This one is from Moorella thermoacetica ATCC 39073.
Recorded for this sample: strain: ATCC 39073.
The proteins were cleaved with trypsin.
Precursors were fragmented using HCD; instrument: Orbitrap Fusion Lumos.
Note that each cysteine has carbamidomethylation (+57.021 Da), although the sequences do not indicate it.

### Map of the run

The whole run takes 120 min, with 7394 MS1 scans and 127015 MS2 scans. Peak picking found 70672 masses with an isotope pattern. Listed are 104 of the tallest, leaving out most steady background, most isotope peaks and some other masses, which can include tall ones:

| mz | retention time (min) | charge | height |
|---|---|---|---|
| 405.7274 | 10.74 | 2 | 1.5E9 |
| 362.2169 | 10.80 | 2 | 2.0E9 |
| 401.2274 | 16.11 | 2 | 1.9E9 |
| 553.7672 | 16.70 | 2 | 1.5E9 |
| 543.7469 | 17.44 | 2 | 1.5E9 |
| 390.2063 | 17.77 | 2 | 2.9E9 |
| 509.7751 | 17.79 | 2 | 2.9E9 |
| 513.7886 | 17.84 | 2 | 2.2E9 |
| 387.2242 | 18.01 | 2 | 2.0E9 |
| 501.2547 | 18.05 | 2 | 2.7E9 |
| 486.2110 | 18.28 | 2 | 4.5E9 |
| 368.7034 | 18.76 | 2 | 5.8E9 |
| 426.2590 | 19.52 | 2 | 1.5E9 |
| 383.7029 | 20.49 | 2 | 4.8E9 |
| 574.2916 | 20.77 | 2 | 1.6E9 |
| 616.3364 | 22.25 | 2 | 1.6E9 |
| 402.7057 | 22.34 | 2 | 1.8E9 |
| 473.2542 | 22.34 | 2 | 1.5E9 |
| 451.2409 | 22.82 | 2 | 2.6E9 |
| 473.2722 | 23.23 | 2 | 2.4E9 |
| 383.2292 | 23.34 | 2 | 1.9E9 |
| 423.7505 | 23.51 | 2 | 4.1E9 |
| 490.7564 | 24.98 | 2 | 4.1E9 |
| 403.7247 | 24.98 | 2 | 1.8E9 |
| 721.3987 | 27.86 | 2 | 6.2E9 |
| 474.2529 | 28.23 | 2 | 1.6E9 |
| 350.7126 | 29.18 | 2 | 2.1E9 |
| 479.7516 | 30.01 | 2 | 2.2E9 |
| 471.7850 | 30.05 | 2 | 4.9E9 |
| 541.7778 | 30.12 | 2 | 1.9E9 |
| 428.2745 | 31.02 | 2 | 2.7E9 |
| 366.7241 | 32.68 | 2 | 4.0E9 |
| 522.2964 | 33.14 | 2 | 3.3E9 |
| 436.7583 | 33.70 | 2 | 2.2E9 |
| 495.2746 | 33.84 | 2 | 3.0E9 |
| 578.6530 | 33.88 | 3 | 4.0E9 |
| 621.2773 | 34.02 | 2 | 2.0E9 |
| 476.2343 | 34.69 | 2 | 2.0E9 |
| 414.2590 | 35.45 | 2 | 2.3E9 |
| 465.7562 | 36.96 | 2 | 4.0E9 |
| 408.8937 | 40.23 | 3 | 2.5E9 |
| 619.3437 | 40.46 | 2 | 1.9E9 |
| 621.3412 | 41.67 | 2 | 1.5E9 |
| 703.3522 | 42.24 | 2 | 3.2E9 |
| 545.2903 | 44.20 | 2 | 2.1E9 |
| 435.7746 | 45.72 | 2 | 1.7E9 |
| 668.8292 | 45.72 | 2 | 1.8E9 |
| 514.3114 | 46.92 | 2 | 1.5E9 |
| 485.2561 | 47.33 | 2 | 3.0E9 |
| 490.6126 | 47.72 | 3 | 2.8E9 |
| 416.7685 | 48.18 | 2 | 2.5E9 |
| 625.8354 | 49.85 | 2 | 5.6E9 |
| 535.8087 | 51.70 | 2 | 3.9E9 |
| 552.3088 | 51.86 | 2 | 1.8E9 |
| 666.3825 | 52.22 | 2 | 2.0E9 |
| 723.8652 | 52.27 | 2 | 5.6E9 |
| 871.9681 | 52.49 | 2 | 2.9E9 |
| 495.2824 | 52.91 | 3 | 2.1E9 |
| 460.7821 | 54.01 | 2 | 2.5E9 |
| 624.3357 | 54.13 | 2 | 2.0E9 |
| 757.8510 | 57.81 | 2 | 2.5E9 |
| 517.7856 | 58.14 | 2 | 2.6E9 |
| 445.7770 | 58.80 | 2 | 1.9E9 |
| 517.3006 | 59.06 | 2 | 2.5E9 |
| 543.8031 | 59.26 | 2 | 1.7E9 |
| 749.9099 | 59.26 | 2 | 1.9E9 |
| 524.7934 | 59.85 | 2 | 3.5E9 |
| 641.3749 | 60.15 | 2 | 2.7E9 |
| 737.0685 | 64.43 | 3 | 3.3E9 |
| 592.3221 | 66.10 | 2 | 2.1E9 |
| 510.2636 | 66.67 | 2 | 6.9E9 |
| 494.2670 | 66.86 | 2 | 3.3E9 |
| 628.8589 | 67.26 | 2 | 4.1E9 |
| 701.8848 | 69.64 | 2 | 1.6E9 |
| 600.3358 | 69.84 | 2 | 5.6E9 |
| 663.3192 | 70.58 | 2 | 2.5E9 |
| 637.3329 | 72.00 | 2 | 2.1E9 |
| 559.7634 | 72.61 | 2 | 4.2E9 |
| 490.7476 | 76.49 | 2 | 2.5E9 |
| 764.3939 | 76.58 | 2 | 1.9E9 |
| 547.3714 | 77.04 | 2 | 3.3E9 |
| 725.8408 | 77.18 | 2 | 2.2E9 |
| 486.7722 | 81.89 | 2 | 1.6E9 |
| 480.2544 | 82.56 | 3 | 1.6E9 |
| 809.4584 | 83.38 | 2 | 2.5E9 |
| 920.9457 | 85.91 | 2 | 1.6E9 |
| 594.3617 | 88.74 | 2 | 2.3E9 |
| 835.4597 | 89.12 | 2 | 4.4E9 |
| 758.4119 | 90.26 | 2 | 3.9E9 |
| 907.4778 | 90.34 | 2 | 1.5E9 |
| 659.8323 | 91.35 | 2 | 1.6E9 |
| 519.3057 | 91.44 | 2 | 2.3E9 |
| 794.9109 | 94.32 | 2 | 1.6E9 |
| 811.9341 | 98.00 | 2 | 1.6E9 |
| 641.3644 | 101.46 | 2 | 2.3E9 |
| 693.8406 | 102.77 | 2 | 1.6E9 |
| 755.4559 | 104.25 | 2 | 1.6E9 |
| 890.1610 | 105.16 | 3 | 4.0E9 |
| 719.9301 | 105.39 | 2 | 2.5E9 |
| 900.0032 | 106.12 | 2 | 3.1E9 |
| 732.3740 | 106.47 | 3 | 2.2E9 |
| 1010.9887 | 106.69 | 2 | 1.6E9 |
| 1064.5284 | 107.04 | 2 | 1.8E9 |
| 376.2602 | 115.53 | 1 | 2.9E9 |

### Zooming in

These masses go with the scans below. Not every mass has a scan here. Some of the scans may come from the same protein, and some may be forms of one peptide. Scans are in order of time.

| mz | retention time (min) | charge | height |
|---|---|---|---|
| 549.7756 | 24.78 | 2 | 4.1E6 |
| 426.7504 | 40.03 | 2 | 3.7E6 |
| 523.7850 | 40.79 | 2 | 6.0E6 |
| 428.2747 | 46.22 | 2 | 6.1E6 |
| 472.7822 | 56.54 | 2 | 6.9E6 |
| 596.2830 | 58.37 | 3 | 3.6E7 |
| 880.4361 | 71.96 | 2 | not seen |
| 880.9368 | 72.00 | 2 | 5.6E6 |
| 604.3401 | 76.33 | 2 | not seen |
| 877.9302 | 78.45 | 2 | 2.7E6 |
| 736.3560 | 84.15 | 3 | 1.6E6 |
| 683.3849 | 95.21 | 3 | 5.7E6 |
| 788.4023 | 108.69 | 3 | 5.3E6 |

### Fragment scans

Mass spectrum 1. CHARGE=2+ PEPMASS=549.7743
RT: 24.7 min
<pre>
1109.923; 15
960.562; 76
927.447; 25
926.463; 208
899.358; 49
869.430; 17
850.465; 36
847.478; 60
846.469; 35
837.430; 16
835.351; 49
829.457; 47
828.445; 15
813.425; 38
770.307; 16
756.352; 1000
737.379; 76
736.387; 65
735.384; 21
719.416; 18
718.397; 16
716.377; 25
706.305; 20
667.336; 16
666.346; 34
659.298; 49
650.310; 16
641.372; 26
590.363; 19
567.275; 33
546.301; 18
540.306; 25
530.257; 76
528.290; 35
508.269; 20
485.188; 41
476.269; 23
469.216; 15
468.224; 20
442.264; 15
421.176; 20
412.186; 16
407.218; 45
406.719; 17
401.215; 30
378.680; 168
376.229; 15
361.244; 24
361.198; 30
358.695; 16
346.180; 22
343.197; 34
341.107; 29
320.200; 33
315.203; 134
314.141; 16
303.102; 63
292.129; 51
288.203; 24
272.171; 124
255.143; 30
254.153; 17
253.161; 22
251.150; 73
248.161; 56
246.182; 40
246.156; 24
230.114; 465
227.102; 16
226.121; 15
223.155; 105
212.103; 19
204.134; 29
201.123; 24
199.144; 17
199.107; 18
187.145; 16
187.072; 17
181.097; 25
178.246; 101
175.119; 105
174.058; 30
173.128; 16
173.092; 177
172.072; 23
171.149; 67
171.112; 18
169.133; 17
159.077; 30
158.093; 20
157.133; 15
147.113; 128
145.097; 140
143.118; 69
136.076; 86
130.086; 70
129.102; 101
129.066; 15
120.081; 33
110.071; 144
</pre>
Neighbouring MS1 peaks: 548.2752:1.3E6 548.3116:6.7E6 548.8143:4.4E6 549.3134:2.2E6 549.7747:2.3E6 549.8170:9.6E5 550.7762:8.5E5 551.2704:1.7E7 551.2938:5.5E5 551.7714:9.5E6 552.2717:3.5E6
Peak annotations: [(175.119, "y1"), (272.171, "y2"), (401.215, "y3"), (530.257, "y4"), (659.298, "y5"), (756.352, "y6"), (378.680, "y6^2"), (869.430, "y7"), (926.463, "y8"), (173.092, "b2"), (230.114, "b3"), (343.197, "b4"), (158.093, "y1-17"), (255.143, "y2-17"), (212.103, "b3-18"), (145.097, "a2"), (315.203, "a4"), (129.066, "int. AG"), (143.118, "int. GL-28"), (171.112, "int. GL"), (199.107, "int. PE-28"), (227.102, "int. PE"), (485.188, "int. PEEE")]
Proposed peptide: TAGLPEEEPR
Match confidence: 0.99
From: UvrABC system protein A (uvrA, Q2RLU9)

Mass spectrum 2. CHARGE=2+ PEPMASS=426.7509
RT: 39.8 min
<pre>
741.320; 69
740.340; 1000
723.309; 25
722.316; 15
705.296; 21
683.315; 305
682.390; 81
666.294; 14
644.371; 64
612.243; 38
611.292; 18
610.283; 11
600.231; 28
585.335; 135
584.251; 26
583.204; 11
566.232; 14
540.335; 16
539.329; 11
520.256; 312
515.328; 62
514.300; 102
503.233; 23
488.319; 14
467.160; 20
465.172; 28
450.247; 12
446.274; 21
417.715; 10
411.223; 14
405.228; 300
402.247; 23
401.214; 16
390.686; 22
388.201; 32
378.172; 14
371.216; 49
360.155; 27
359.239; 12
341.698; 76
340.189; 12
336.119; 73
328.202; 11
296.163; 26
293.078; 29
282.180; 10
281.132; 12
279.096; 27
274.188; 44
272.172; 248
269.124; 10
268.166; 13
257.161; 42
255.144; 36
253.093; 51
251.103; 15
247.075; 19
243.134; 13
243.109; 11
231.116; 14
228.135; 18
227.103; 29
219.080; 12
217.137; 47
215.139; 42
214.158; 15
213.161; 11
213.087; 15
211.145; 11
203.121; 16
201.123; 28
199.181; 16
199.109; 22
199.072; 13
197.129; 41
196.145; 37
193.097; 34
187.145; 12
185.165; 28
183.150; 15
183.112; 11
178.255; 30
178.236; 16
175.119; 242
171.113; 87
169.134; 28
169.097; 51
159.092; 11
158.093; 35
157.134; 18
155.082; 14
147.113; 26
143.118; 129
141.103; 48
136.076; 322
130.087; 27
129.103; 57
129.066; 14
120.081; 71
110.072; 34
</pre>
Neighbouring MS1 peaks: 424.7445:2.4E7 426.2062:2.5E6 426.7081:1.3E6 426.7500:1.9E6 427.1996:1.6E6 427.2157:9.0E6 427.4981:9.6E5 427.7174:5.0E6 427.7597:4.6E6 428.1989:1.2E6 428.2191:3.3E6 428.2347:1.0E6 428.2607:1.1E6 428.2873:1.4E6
Peak annotations: [(175.119, "y1"), (272.172, "y2"), (401.214, "y3"), (514.300, "y4"), (585.335, "y5"), (682.390, "y6"), (341.698, "y6^2"), (171.113, "b2"), (268.166, "b3"), (158.093, "y1-17"), (255.144, "y2-17"), (143.118, "a2"), (282.180, "int. LPA"), (340.189, "int. LEP"), (411.223, "int. PALE")]
Proposed peptide: GLPALEPR
Match confidence: 0.99
From: UvrABC system protein A (uvrA, Q2RLU9)

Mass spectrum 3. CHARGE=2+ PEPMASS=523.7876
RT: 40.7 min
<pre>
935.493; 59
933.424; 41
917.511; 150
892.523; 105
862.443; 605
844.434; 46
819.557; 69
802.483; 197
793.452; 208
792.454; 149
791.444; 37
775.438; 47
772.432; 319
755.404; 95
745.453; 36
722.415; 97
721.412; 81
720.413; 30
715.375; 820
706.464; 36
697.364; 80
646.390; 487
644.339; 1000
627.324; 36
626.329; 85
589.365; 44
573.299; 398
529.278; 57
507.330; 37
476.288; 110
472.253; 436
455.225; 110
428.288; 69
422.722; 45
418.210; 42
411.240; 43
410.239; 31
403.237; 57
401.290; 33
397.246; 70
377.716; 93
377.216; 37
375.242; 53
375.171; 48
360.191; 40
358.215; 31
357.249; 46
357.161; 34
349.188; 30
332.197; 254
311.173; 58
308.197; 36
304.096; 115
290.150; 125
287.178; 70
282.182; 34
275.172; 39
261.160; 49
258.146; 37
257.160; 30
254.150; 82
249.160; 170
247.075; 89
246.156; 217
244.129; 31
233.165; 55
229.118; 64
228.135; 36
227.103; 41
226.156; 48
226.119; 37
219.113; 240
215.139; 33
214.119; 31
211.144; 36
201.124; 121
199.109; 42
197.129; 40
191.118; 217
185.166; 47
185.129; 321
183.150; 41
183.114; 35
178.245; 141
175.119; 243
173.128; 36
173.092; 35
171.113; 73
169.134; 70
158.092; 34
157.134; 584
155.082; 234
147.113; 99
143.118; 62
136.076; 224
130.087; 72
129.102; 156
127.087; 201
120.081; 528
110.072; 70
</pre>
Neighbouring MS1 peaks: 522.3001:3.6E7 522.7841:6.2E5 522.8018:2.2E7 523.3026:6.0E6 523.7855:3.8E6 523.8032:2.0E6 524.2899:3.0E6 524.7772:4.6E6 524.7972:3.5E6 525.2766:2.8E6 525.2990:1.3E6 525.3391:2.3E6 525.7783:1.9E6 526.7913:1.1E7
Peak annotations: [(175.119, "y1"), (246.156, "y2"), (472.253, "y4"), (573.299, "y5"), (644.339, "y6"), (715.375, "y7"), (862.443, "y8"), (185.129, "b2"), (332.197, "b3"), (403.237, "b4"), (158.092, "y1-17"), (455.225, "y4-17"), (626.329, "y6-18"), (697.364, "y7-18"), (349.188, "y7-18^2"), (844.434, "y8-18"), (422.722, "y8-18^2"), (157.134, "a2"), (375.242, "a4"), (155.082, "int. AT-18"), (171.113, "int. TP-28"), (173.092, "int. AT"), (191.118, "int. FA-28"), (199.109, "int. TP"), (219.113, "int. FA"), (226.119, "int. AAT-18"), (227.103, "int. PE"), (233.165, "int. LF-28"), (244.129, "int. AAT"), (261.160, "int. LF"), (290.150, "int. FAA"), (120.081, "Imm-F")]
Proposed peptide: ALFAATPEAR
Match confidence: 0.99
From: UvrABC system protein A (uvrA, Q2RLU9)

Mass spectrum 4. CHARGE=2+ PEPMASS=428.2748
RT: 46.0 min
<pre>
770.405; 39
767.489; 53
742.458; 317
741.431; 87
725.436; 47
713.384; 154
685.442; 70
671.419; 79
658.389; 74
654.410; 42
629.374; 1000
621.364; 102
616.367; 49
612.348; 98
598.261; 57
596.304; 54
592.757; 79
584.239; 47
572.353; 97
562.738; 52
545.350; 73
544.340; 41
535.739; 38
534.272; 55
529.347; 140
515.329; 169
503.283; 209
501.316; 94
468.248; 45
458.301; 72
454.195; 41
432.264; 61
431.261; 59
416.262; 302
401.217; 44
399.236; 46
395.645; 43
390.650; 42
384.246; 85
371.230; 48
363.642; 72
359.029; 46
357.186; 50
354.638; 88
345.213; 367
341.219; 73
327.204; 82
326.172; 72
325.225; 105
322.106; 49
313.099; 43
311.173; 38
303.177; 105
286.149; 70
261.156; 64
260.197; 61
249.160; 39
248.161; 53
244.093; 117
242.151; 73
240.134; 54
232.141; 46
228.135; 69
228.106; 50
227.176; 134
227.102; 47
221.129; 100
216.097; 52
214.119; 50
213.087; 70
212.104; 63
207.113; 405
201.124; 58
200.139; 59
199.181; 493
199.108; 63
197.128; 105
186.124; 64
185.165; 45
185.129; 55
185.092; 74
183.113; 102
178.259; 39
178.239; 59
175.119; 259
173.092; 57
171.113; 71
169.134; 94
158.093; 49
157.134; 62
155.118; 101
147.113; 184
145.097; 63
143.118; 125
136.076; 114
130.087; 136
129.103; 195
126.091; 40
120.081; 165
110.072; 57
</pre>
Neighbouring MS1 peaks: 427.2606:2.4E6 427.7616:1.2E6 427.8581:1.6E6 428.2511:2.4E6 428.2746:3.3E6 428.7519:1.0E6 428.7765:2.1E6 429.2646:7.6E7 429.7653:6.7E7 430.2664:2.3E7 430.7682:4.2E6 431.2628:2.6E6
Peak annotations: [(175.119, "y1"), (303.177, "y2"), (416.262, "y3"), (515.329, "y4"), (629.374, "y5"), (742.458, "y6"), (227.176, "b2"), (341.219, "b3"), (158.093, "y1-17"), (286.149, "y2-17"), (399.236, "y3-17"), (612.348, "y5-17"), (725.436, "y6-17"), (199.181, "a2"), (327.204, "int. LNV")]
Proposed peptide: LLNVLQR
Match confidence: 0.99
From: UvrABC system protein A (uvrA, Q2RLU9)

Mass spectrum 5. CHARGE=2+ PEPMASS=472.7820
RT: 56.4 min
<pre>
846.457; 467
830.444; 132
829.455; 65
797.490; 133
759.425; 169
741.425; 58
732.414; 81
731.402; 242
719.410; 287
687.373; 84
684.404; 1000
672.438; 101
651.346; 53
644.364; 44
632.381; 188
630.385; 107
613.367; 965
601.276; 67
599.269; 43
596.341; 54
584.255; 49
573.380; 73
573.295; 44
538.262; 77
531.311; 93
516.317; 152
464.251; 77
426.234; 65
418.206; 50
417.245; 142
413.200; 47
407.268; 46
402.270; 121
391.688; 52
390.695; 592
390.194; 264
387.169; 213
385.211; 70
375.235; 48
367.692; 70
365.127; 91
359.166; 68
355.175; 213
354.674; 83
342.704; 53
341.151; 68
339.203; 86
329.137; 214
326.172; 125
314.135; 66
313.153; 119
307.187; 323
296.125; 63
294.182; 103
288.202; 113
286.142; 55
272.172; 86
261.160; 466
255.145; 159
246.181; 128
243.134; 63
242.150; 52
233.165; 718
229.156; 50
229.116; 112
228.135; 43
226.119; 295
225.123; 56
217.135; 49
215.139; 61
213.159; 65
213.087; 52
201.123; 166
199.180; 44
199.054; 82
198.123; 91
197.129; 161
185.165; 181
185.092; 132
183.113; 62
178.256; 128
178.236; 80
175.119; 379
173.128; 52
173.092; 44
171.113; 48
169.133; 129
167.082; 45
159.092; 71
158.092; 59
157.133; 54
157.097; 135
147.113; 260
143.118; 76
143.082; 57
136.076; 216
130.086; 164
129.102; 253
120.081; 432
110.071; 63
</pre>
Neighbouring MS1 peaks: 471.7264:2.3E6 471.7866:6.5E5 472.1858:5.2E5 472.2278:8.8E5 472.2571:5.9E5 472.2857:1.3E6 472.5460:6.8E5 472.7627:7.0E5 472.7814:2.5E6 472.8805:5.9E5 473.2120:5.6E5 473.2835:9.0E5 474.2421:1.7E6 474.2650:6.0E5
Peak annotations: [(175.119, "y1"), (417.245, "y3"), (516.317, "y4"), (613.367, "y5"), (307.187, "y5^2"), (684.404, "y6"), (342.704, "y6^2"), (797.490, "y7"), (261.160, "b2"), (158.092, "y1-17"), (596.341, "y5-17"), (233.165, "a2"), (120.081, "Imm-F")]
Proposed peptide: FLAPVLER
Match confidence: 0.99
From: UvrABC system protein A (uvrA, Q2RLU9)

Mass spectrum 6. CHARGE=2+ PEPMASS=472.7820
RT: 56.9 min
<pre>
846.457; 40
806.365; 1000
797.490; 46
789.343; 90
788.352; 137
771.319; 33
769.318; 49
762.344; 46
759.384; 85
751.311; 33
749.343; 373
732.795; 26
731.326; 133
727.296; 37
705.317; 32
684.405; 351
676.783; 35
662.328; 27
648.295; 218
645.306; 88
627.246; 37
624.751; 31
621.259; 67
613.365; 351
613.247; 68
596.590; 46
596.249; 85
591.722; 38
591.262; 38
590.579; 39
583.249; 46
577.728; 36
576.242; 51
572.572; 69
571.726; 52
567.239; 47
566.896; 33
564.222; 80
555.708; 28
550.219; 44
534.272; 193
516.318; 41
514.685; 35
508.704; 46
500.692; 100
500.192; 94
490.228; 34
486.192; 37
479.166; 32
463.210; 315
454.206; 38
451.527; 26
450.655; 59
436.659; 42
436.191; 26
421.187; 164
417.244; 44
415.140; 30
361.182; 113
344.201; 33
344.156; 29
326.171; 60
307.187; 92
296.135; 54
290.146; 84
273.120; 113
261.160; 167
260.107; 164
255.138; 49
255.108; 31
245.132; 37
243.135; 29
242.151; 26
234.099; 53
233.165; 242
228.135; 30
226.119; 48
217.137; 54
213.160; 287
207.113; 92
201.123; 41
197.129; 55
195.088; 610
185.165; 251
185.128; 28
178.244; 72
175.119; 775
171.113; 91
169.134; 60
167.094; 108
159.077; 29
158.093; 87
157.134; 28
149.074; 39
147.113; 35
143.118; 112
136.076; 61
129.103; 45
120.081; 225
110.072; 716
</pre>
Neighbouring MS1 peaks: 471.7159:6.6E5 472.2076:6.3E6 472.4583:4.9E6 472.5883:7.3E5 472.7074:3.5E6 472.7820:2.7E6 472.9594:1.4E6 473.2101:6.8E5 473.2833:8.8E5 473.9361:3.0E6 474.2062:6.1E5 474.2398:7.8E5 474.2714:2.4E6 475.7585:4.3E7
Same precursor as scan 5. Shared peaks include scan 5's b2, y1, y3, y4, y5, y5^2, y6 and y7.
Peak annotations: [(175.119, "y1"), (417.244, "y3"), (516.318, "y4"), (613.365, "y5"), (307.187, "y5^2"), (684.405, "y6"), (797.490, "y7"), (261.160, "b2"), (158.093, "y1-17"), (233.165, "a2"), (120.081, "Imm-F")]
Proposed peptide: FLAPVLER
Match confidence: 0.99
From: UvrABC system protein A (uvrA, Q2RLU9)

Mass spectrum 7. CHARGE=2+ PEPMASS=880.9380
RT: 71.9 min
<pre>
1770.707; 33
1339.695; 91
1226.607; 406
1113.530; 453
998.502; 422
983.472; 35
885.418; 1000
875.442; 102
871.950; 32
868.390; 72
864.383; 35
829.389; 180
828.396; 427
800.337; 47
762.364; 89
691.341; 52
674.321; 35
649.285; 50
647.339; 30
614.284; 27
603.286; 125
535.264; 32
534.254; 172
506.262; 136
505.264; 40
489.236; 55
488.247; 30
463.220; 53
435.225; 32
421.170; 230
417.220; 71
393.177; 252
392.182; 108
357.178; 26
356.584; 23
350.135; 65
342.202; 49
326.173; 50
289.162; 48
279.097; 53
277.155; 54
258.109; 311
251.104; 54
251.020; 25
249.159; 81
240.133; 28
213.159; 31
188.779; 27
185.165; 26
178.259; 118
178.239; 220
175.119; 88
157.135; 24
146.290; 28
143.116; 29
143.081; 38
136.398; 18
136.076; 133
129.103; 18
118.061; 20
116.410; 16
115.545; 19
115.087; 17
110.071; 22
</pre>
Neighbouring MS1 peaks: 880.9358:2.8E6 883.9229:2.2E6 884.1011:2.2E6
Peak annotations: [(175.119, "y1"), (289.162, "y3"), (417.220, "y4"), (603.286, "y6"), (674.321, "y7"), (828.396, "y9"), (885.418, "y10"), (998.502, "y11"), (1113.530, "y12"), (1226.607, "y13"), (1339.695, "y14"), (143.081, "b2"), (258.109, "b3"), (421.170, "b4"), (534.254, "b5"), (647.339, "b6"), (762.364, "b7"), (875.442, "b8"), (868.390, "y10-17"), (115.087, "a2"), (393.177, "a4"), (506.262, "a5"), (249.159, "int. YI-28"), (251.104, "int. DY-28"), (277.155, "int. YI"), (279.097, "int. DY"), (342.202, "int. IID"), (350.135, "int. ADY"), (392.182, "int. DYI"), (463.220, "int. ADYI"), (505.264, "int. DYII"), (136.076, "Imm-Y")]
Proposed peptide: AADYIIDIGPGAGEQGGR with an M+1 precursor
Match confidence: 0.99
From: UvrABC system protein A (uvrA, Q2RLU9)

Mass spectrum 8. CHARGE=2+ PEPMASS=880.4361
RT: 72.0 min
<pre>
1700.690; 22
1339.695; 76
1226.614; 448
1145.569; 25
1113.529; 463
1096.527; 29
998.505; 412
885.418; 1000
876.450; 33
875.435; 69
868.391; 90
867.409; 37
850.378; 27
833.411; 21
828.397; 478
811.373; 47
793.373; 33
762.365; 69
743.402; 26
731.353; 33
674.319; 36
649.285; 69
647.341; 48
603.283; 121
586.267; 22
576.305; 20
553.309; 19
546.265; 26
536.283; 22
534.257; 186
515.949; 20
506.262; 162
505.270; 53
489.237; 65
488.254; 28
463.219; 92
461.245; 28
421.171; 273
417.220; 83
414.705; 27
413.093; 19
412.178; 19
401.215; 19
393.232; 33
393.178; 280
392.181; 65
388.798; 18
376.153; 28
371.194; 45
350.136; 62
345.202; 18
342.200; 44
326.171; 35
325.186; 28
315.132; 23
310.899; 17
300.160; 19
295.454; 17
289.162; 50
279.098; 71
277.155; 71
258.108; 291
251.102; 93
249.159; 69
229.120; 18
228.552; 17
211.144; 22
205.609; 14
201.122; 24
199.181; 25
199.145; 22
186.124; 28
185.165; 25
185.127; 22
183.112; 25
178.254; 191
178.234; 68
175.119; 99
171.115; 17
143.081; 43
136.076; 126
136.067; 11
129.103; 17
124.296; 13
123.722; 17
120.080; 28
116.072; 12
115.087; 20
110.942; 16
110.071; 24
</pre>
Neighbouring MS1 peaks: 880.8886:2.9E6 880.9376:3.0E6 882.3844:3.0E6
Peak annotations: [(175.119, "y1"), (289.162, "y3"), (417.220, "y4"), (546.265, "y5"), (603.283, "y6"), (674.319, "y7"), (828.397, "y9"), (414.705, "y9^2"), (885.418, "y10"), (998.505, "y11"), (1113.529, "y12"), (1226.614, "y13"), (1339.695, "y14"), (143.081, "b2"), (258.108, "b3"), (421.171, "b4"), (534.257, "b5"), (647.341, "b6"), (762.365, "b7"), (811.373, "y9-17"), (867.409, "y10-18"), (868.391, "y10-17"), (115.087, "a2"), (393.178, "a4"), (506.262, "a5"), (171.115, "int. IG"), (201.122, "int. ID-28"), (229.120, "int. ID"), (249.159, "int. YI-28"), (251.102, "int. DY-28"), (277.155, "int. YI"), (279.098, "int. DY"), (315.132, "int. GEQ"), (325.186, "int. IGPG"), (342.200, "int. IID"), (350.136, "int. ADY"), (392.181, "int. DYI"), (463.219, "int. ADYI"), (505.270, "int. DYII"), (136.076, "Imm-Y")]
Proposed peptide: AADYIIDIGPGAGEQGGR
Match confidence: 0.99
From: UvrABC system protein A (uvrA, Q2RLU9)

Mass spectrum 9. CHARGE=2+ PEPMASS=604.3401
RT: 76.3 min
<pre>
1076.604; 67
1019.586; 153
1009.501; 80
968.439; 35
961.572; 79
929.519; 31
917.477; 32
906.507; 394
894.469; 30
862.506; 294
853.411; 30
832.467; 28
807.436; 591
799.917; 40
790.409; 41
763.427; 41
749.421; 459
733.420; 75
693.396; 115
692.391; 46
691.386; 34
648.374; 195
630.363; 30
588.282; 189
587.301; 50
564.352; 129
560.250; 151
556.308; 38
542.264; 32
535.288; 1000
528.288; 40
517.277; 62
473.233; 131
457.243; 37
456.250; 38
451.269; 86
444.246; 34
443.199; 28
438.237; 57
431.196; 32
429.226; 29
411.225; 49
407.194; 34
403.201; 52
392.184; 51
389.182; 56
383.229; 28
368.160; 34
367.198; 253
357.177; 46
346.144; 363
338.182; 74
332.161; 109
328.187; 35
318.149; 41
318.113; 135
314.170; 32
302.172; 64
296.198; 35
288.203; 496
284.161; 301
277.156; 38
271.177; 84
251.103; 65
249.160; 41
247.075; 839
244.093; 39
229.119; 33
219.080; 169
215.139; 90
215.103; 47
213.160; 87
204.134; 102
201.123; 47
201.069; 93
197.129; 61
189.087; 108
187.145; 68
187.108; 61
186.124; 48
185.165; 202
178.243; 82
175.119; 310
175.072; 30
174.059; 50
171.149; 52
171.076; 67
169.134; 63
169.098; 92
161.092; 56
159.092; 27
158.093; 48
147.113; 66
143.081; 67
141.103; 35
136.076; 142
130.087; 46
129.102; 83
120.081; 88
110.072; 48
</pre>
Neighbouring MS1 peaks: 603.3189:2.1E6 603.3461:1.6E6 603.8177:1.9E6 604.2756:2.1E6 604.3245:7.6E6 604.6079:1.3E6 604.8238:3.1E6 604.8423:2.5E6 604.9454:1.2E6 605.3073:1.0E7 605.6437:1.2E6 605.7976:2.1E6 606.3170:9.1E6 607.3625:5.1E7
Peak annotations: [(175.119, "y1"), (338.182, "y2"), (451.269, "y3"), (564.352, "y4"), (693.396, "y5"), (807.436, "y6"), (906.507, "y7"), (1019.586, "y8"), (189.087, "b2"), (302.172, "b3"), (158.093, "y1-17"), (790.409, "y6-17"), (171.076, "b2-18"), (284.161, "b3-18"), (383.229, "b4-18"), (161.092, "a2"), (357.177, "int. NEI"), (136.076, "Imm-Y")]
Proposed peptide: STLVNEILYR
Match confidence: 0.99
From: UvrABC system protein A (uvrA, Q2RLU9)
Probably mixed in: MDVLTLPAYGK (2+, m/z 604.33): y1 147.113, y2 204.134, b2 247.075, b3 346.144, y3 367.198, y4 438.237, y5 535.288, y6 648.374, y7 749.421, y8 862.506, y9 961.572, y10 1076.604

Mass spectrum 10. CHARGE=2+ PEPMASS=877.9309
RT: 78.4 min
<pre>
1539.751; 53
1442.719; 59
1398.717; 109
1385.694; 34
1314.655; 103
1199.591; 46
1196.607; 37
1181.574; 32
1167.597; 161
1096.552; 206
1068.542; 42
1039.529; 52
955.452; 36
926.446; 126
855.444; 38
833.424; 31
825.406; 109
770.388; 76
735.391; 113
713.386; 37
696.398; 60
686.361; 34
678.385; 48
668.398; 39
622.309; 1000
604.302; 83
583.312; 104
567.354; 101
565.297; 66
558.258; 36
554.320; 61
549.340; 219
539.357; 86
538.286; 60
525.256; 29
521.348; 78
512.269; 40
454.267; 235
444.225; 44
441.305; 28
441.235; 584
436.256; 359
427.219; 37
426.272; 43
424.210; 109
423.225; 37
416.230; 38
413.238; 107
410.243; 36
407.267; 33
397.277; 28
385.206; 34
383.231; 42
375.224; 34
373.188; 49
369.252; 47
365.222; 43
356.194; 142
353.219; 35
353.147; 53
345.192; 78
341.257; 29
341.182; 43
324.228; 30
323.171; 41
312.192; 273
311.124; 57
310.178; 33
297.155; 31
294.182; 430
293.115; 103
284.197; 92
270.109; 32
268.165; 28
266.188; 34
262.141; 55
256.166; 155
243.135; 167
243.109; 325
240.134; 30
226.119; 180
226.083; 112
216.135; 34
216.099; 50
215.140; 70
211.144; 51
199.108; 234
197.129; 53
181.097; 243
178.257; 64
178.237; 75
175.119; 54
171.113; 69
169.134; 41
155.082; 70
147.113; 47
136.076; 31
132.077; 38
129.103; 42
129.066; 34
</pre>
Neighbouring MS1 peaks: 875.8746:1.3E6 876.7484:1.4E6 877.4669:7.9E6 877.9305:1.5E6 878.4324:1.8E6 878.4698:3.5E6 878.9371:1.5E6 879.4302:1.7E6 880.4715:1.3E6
Peak annotations: [(147.113, "y1"), (262.141, "y2"), (375.224, "y3"), (538.286, "y4"), (825.406, "y7"), (926.446, "y8"), (1039.529, "y9"), (1096.552, "y10"), (1167.597, "y11"), (1314.655, "y12"), (1385.694, "y13"), (1442.719, "y14"), (1539.751, "y15"), (770.388, "y15^2"), (216.099, "b2"), (129.103, "y1-18"), (353.147, "b4-17"), (136.076, "Imm-Y")]
Proposed peptide: TNPGAFAGLTGTEYLDK
Match confidence: 0.90
From: UvrABC system protein A (uvrA, Q2RLU9)

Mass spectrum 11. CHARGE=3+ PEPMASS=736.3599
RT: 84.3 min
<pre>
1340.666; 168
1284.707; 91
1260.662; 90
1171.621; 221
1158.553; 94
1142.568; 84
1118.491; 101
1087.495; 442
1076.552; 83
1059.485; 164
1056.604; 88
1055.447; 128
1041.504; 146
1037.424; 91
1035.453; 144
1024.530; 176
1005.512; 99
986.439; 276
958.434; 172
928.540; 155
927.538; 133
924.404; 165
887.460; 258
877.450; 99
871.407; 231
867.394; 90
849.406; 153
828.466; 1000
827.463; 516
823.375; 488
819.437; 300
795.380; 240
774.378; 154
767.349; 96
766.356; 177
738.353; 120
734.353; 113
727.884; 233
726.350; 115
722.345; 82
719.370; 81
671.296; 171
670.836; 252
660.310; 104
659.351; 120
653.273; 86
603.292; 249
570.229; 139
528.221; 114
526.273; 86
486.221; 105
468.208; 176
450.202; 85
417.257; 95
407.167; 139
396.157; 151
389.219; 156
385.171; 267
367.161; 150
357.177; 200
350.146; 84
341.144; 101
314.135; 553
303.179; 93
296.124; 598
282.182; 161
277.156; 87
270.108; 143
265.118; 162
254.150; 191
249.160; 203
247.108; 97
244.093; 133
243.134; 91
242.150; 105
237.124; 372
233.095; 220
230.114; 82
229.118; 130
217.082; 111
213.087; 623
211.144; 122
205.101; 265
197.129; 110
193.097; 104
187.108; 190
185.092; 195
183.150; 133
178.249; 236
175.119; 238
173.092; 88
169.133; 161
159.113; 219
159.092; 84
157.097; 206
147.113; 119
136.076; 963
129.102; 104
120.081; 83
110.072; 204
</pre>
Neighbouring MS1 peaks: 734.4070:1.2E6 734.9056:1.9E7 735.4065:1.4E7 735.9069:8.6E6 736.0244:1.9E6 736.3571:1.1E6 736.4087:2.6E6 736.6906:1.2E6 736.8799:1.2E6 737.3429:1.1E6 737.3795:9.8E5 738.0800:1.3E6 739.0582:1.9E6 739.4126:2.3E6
Peak annotations: [(175.119, "y1"), (734.353, "y6"), (871.407, "y7"), (1041.504, "y9"), (1142.568, "y10"), (1340.666, "y12"), (670.836, "y12^2"), (849.406, "y15^2"), (233.095, "b2"), (396.157, "b3"), (726.350, "y13-18^2"), (205.101, "a2"), (110.072, "Imm-H"), (136.076, "Imm-Y")]
Proposed peptide: TMYILDEPTTGLHMADIER with an M+1 precursor
Match confidence: 0.90
From: UvrABC system protein A (uvrA, Q2RLU9)

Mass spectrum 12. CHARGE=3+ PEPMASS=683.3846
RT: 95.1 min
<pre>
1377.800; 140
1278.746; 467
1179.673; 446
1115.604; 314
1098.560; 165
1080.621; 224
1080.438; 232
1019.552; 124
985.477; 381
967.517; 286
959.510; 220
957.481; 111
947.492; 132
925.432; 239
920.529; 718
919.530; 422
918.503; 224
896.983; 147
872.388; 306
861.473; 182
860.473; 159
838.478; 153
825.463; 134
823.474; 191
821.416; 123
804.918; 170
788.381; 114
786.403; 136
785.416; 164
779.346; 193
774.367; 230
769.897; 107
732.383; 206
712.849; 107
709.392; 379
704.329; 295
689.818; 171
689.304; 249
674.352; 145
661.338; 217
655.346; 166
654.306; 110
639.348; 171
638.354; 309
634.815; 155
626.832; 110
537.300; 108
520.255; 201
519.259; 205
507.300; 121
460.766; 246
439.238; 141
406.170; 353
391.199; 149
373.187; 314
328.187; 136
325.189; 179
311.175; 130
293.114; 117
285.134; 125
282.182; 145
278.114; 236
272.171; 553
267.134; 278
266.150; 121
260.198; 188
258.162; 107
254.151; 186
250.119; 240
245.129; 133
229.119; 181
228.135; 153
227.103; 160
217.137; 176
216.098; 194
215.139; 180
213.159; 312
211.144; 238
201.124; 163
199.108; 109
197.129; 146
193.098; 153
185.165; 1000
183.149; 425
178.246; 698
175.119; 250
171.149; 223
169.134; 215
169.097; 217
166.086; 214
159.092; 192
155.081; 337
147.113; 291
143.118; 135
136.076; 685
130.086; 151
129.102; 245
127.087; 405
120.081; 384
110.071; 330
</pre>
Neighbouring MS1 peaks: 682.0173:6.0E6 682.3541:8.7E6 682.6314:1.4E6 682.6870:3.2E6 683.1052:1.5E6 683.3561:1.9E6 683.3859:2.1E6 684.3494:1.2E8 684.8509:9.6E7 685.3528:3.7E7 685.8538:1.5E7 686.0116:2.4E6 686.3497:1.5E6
Peak annotations: [(147.113, "y1"), (260.198, "y2"), (838.478, "y7"), (967.517, "y8"), (1080.621, "y9"), (1179.673, "y10"), (1278.746, "y11"), (1377.800, "y12"), (825.463, "y15^2"), (918.503, "y17^2"), (213.159, "b2"), (328.187, "b3"), (129.102, "y1-18"), (130.086, "y1-17"), (959.510, "y18-17^2"), (654.306, "b7-17"), (185.165, "a2"), (110.071, "Imm-H")]
Proposed peptide: LVDAGNTVVVIEHNLDVIK
Match confidence: 0.99
From: UvrABC system protein A (uvrA, Q2RLU9)

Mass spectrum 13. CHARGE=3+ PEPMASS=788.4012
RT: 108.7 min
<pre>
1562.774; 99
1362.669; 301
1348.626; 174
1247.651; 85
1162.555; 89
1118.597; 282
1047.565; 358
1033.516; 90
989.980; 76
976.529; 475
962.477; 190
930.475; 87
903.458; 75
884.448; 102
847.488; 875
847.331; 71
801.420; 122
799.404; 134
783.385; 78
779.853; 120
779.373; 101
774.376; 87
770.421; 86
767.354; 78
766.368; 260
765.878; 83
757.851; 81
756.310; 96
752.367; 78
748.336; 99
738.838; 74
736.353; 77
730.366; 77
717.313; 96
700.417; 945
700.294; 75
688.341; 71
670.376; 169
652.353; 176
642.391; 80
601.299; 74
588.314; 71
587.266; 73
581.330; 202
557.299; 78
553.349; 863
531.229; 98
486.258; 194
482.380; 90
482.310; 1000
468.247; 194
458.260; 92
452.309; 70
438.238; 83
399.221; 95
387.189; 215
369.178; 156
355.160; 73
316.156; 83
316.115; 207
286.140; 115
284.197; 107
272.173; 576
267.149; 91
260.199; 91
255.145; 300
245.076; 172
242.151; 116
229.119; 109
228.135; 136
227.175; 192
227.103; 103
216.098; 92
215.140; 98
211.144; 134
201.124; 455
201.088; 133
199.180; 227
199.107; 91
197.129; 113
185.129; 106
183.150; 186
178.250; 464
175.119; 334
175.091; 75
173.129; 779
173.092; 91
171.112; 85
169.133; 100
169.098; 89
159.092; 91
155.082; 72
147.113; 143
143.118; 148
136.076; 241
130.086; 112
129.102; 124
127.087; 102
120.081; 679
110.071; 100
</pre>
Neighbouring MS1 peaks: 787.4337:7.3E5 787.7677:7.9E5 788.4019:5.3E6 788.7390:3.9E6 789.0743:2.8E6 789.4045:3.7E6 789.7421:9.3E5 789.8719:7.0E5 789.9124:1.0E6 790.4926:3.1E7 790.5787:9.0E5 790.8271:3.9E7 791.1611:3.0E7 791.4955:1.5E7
Peak annotations: [(175.119, "y1"), (272.173, "y2"), (482.310, "y4"), (553.349, "y5"), (700.417, "y6"), (847.488, "y7"), (976.529, "y8"), (1047.565, "y9"), (1118.597, "y10"), (1247.651, "y11"), (1362.669, "y12"), (1562.774, "y14"), (201.124, "b2"), (387.189, "b4"), (486.258, "b5"), (670.376, "b7"), (801.420, "b8"), (255.145, "y2-17"), (930.475, "y17-18^2"), (369.178, "b4-18"), (468.247, "b5-18"), (581.330, "b6-18"), (884.448, "b9-18"), (173.129, "a2"), (458.260, "a5"), (169.098, "int. AP"), (173.092, "int. EA-28"), (183.150, "int. PI-28"), (185.129, "int. IA"), (201.088, "int. EA"), (211.144, "int. PI"), (245.076, "int. DE"), (284.197, "int. VLA"), (286.140, "int. ADV"), (316.115, "int. DEA"), (120.081, "Imm-F")]
Proposed peptide: SIADVLAMTVDEAAEFFAPIPR
Match confidence: 0.99
From: UvrABC system protein A (uvrA, Q2RLU9)

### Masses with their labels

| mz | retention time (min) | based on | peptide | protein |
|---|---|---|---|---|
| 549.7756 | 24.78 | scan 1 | TAGLPEEEPR | uvrA |
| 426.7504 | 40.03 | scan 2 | GLPALEPR | uvrA |
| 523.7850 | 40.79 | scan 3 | ALFAATPEAR | uvrA |
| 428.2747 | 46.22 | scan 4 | LLNVLQR | uvrA |
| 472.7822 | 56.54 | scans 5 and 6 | FLAPVLER | uvrA |
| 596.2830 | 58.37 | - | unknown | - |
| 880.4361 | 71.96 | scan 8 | AADYIIDIGPGAGEQGGR | uvrA |
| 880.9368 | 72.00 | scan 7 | AADYIIDIGPGAGEQGGR with an M+1 precursor | uvrA |
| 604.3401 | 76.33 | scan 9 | STLVNEILYR | uvrA |
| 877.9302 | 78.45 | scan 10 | TNPGAFAGLTGTEYLDK | uvrA |
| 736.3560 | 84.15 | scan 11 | TMYILDEPTTGLHMADIER with an M+1 precursor | uvrA |
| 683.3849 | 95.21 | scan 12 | LVDAGNTVVVIEHNLDVIK | uvrA |
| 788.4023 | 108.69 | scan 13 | SIADVLAMTVDEAAEFFAPIPR | uvrA |

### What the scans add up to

- Scans 1, 2, 3, 4, 5, 6, 7, 8, 9, 10, 11, 12 and 13: 11 peptides of UvrABC system protein A (uvrA, Q2RLU9). These scans cover residues 552-569, 645-654, 665-681, 710-719, 781-802, 849-893, 932-939 and 942-959 of its 971 residues.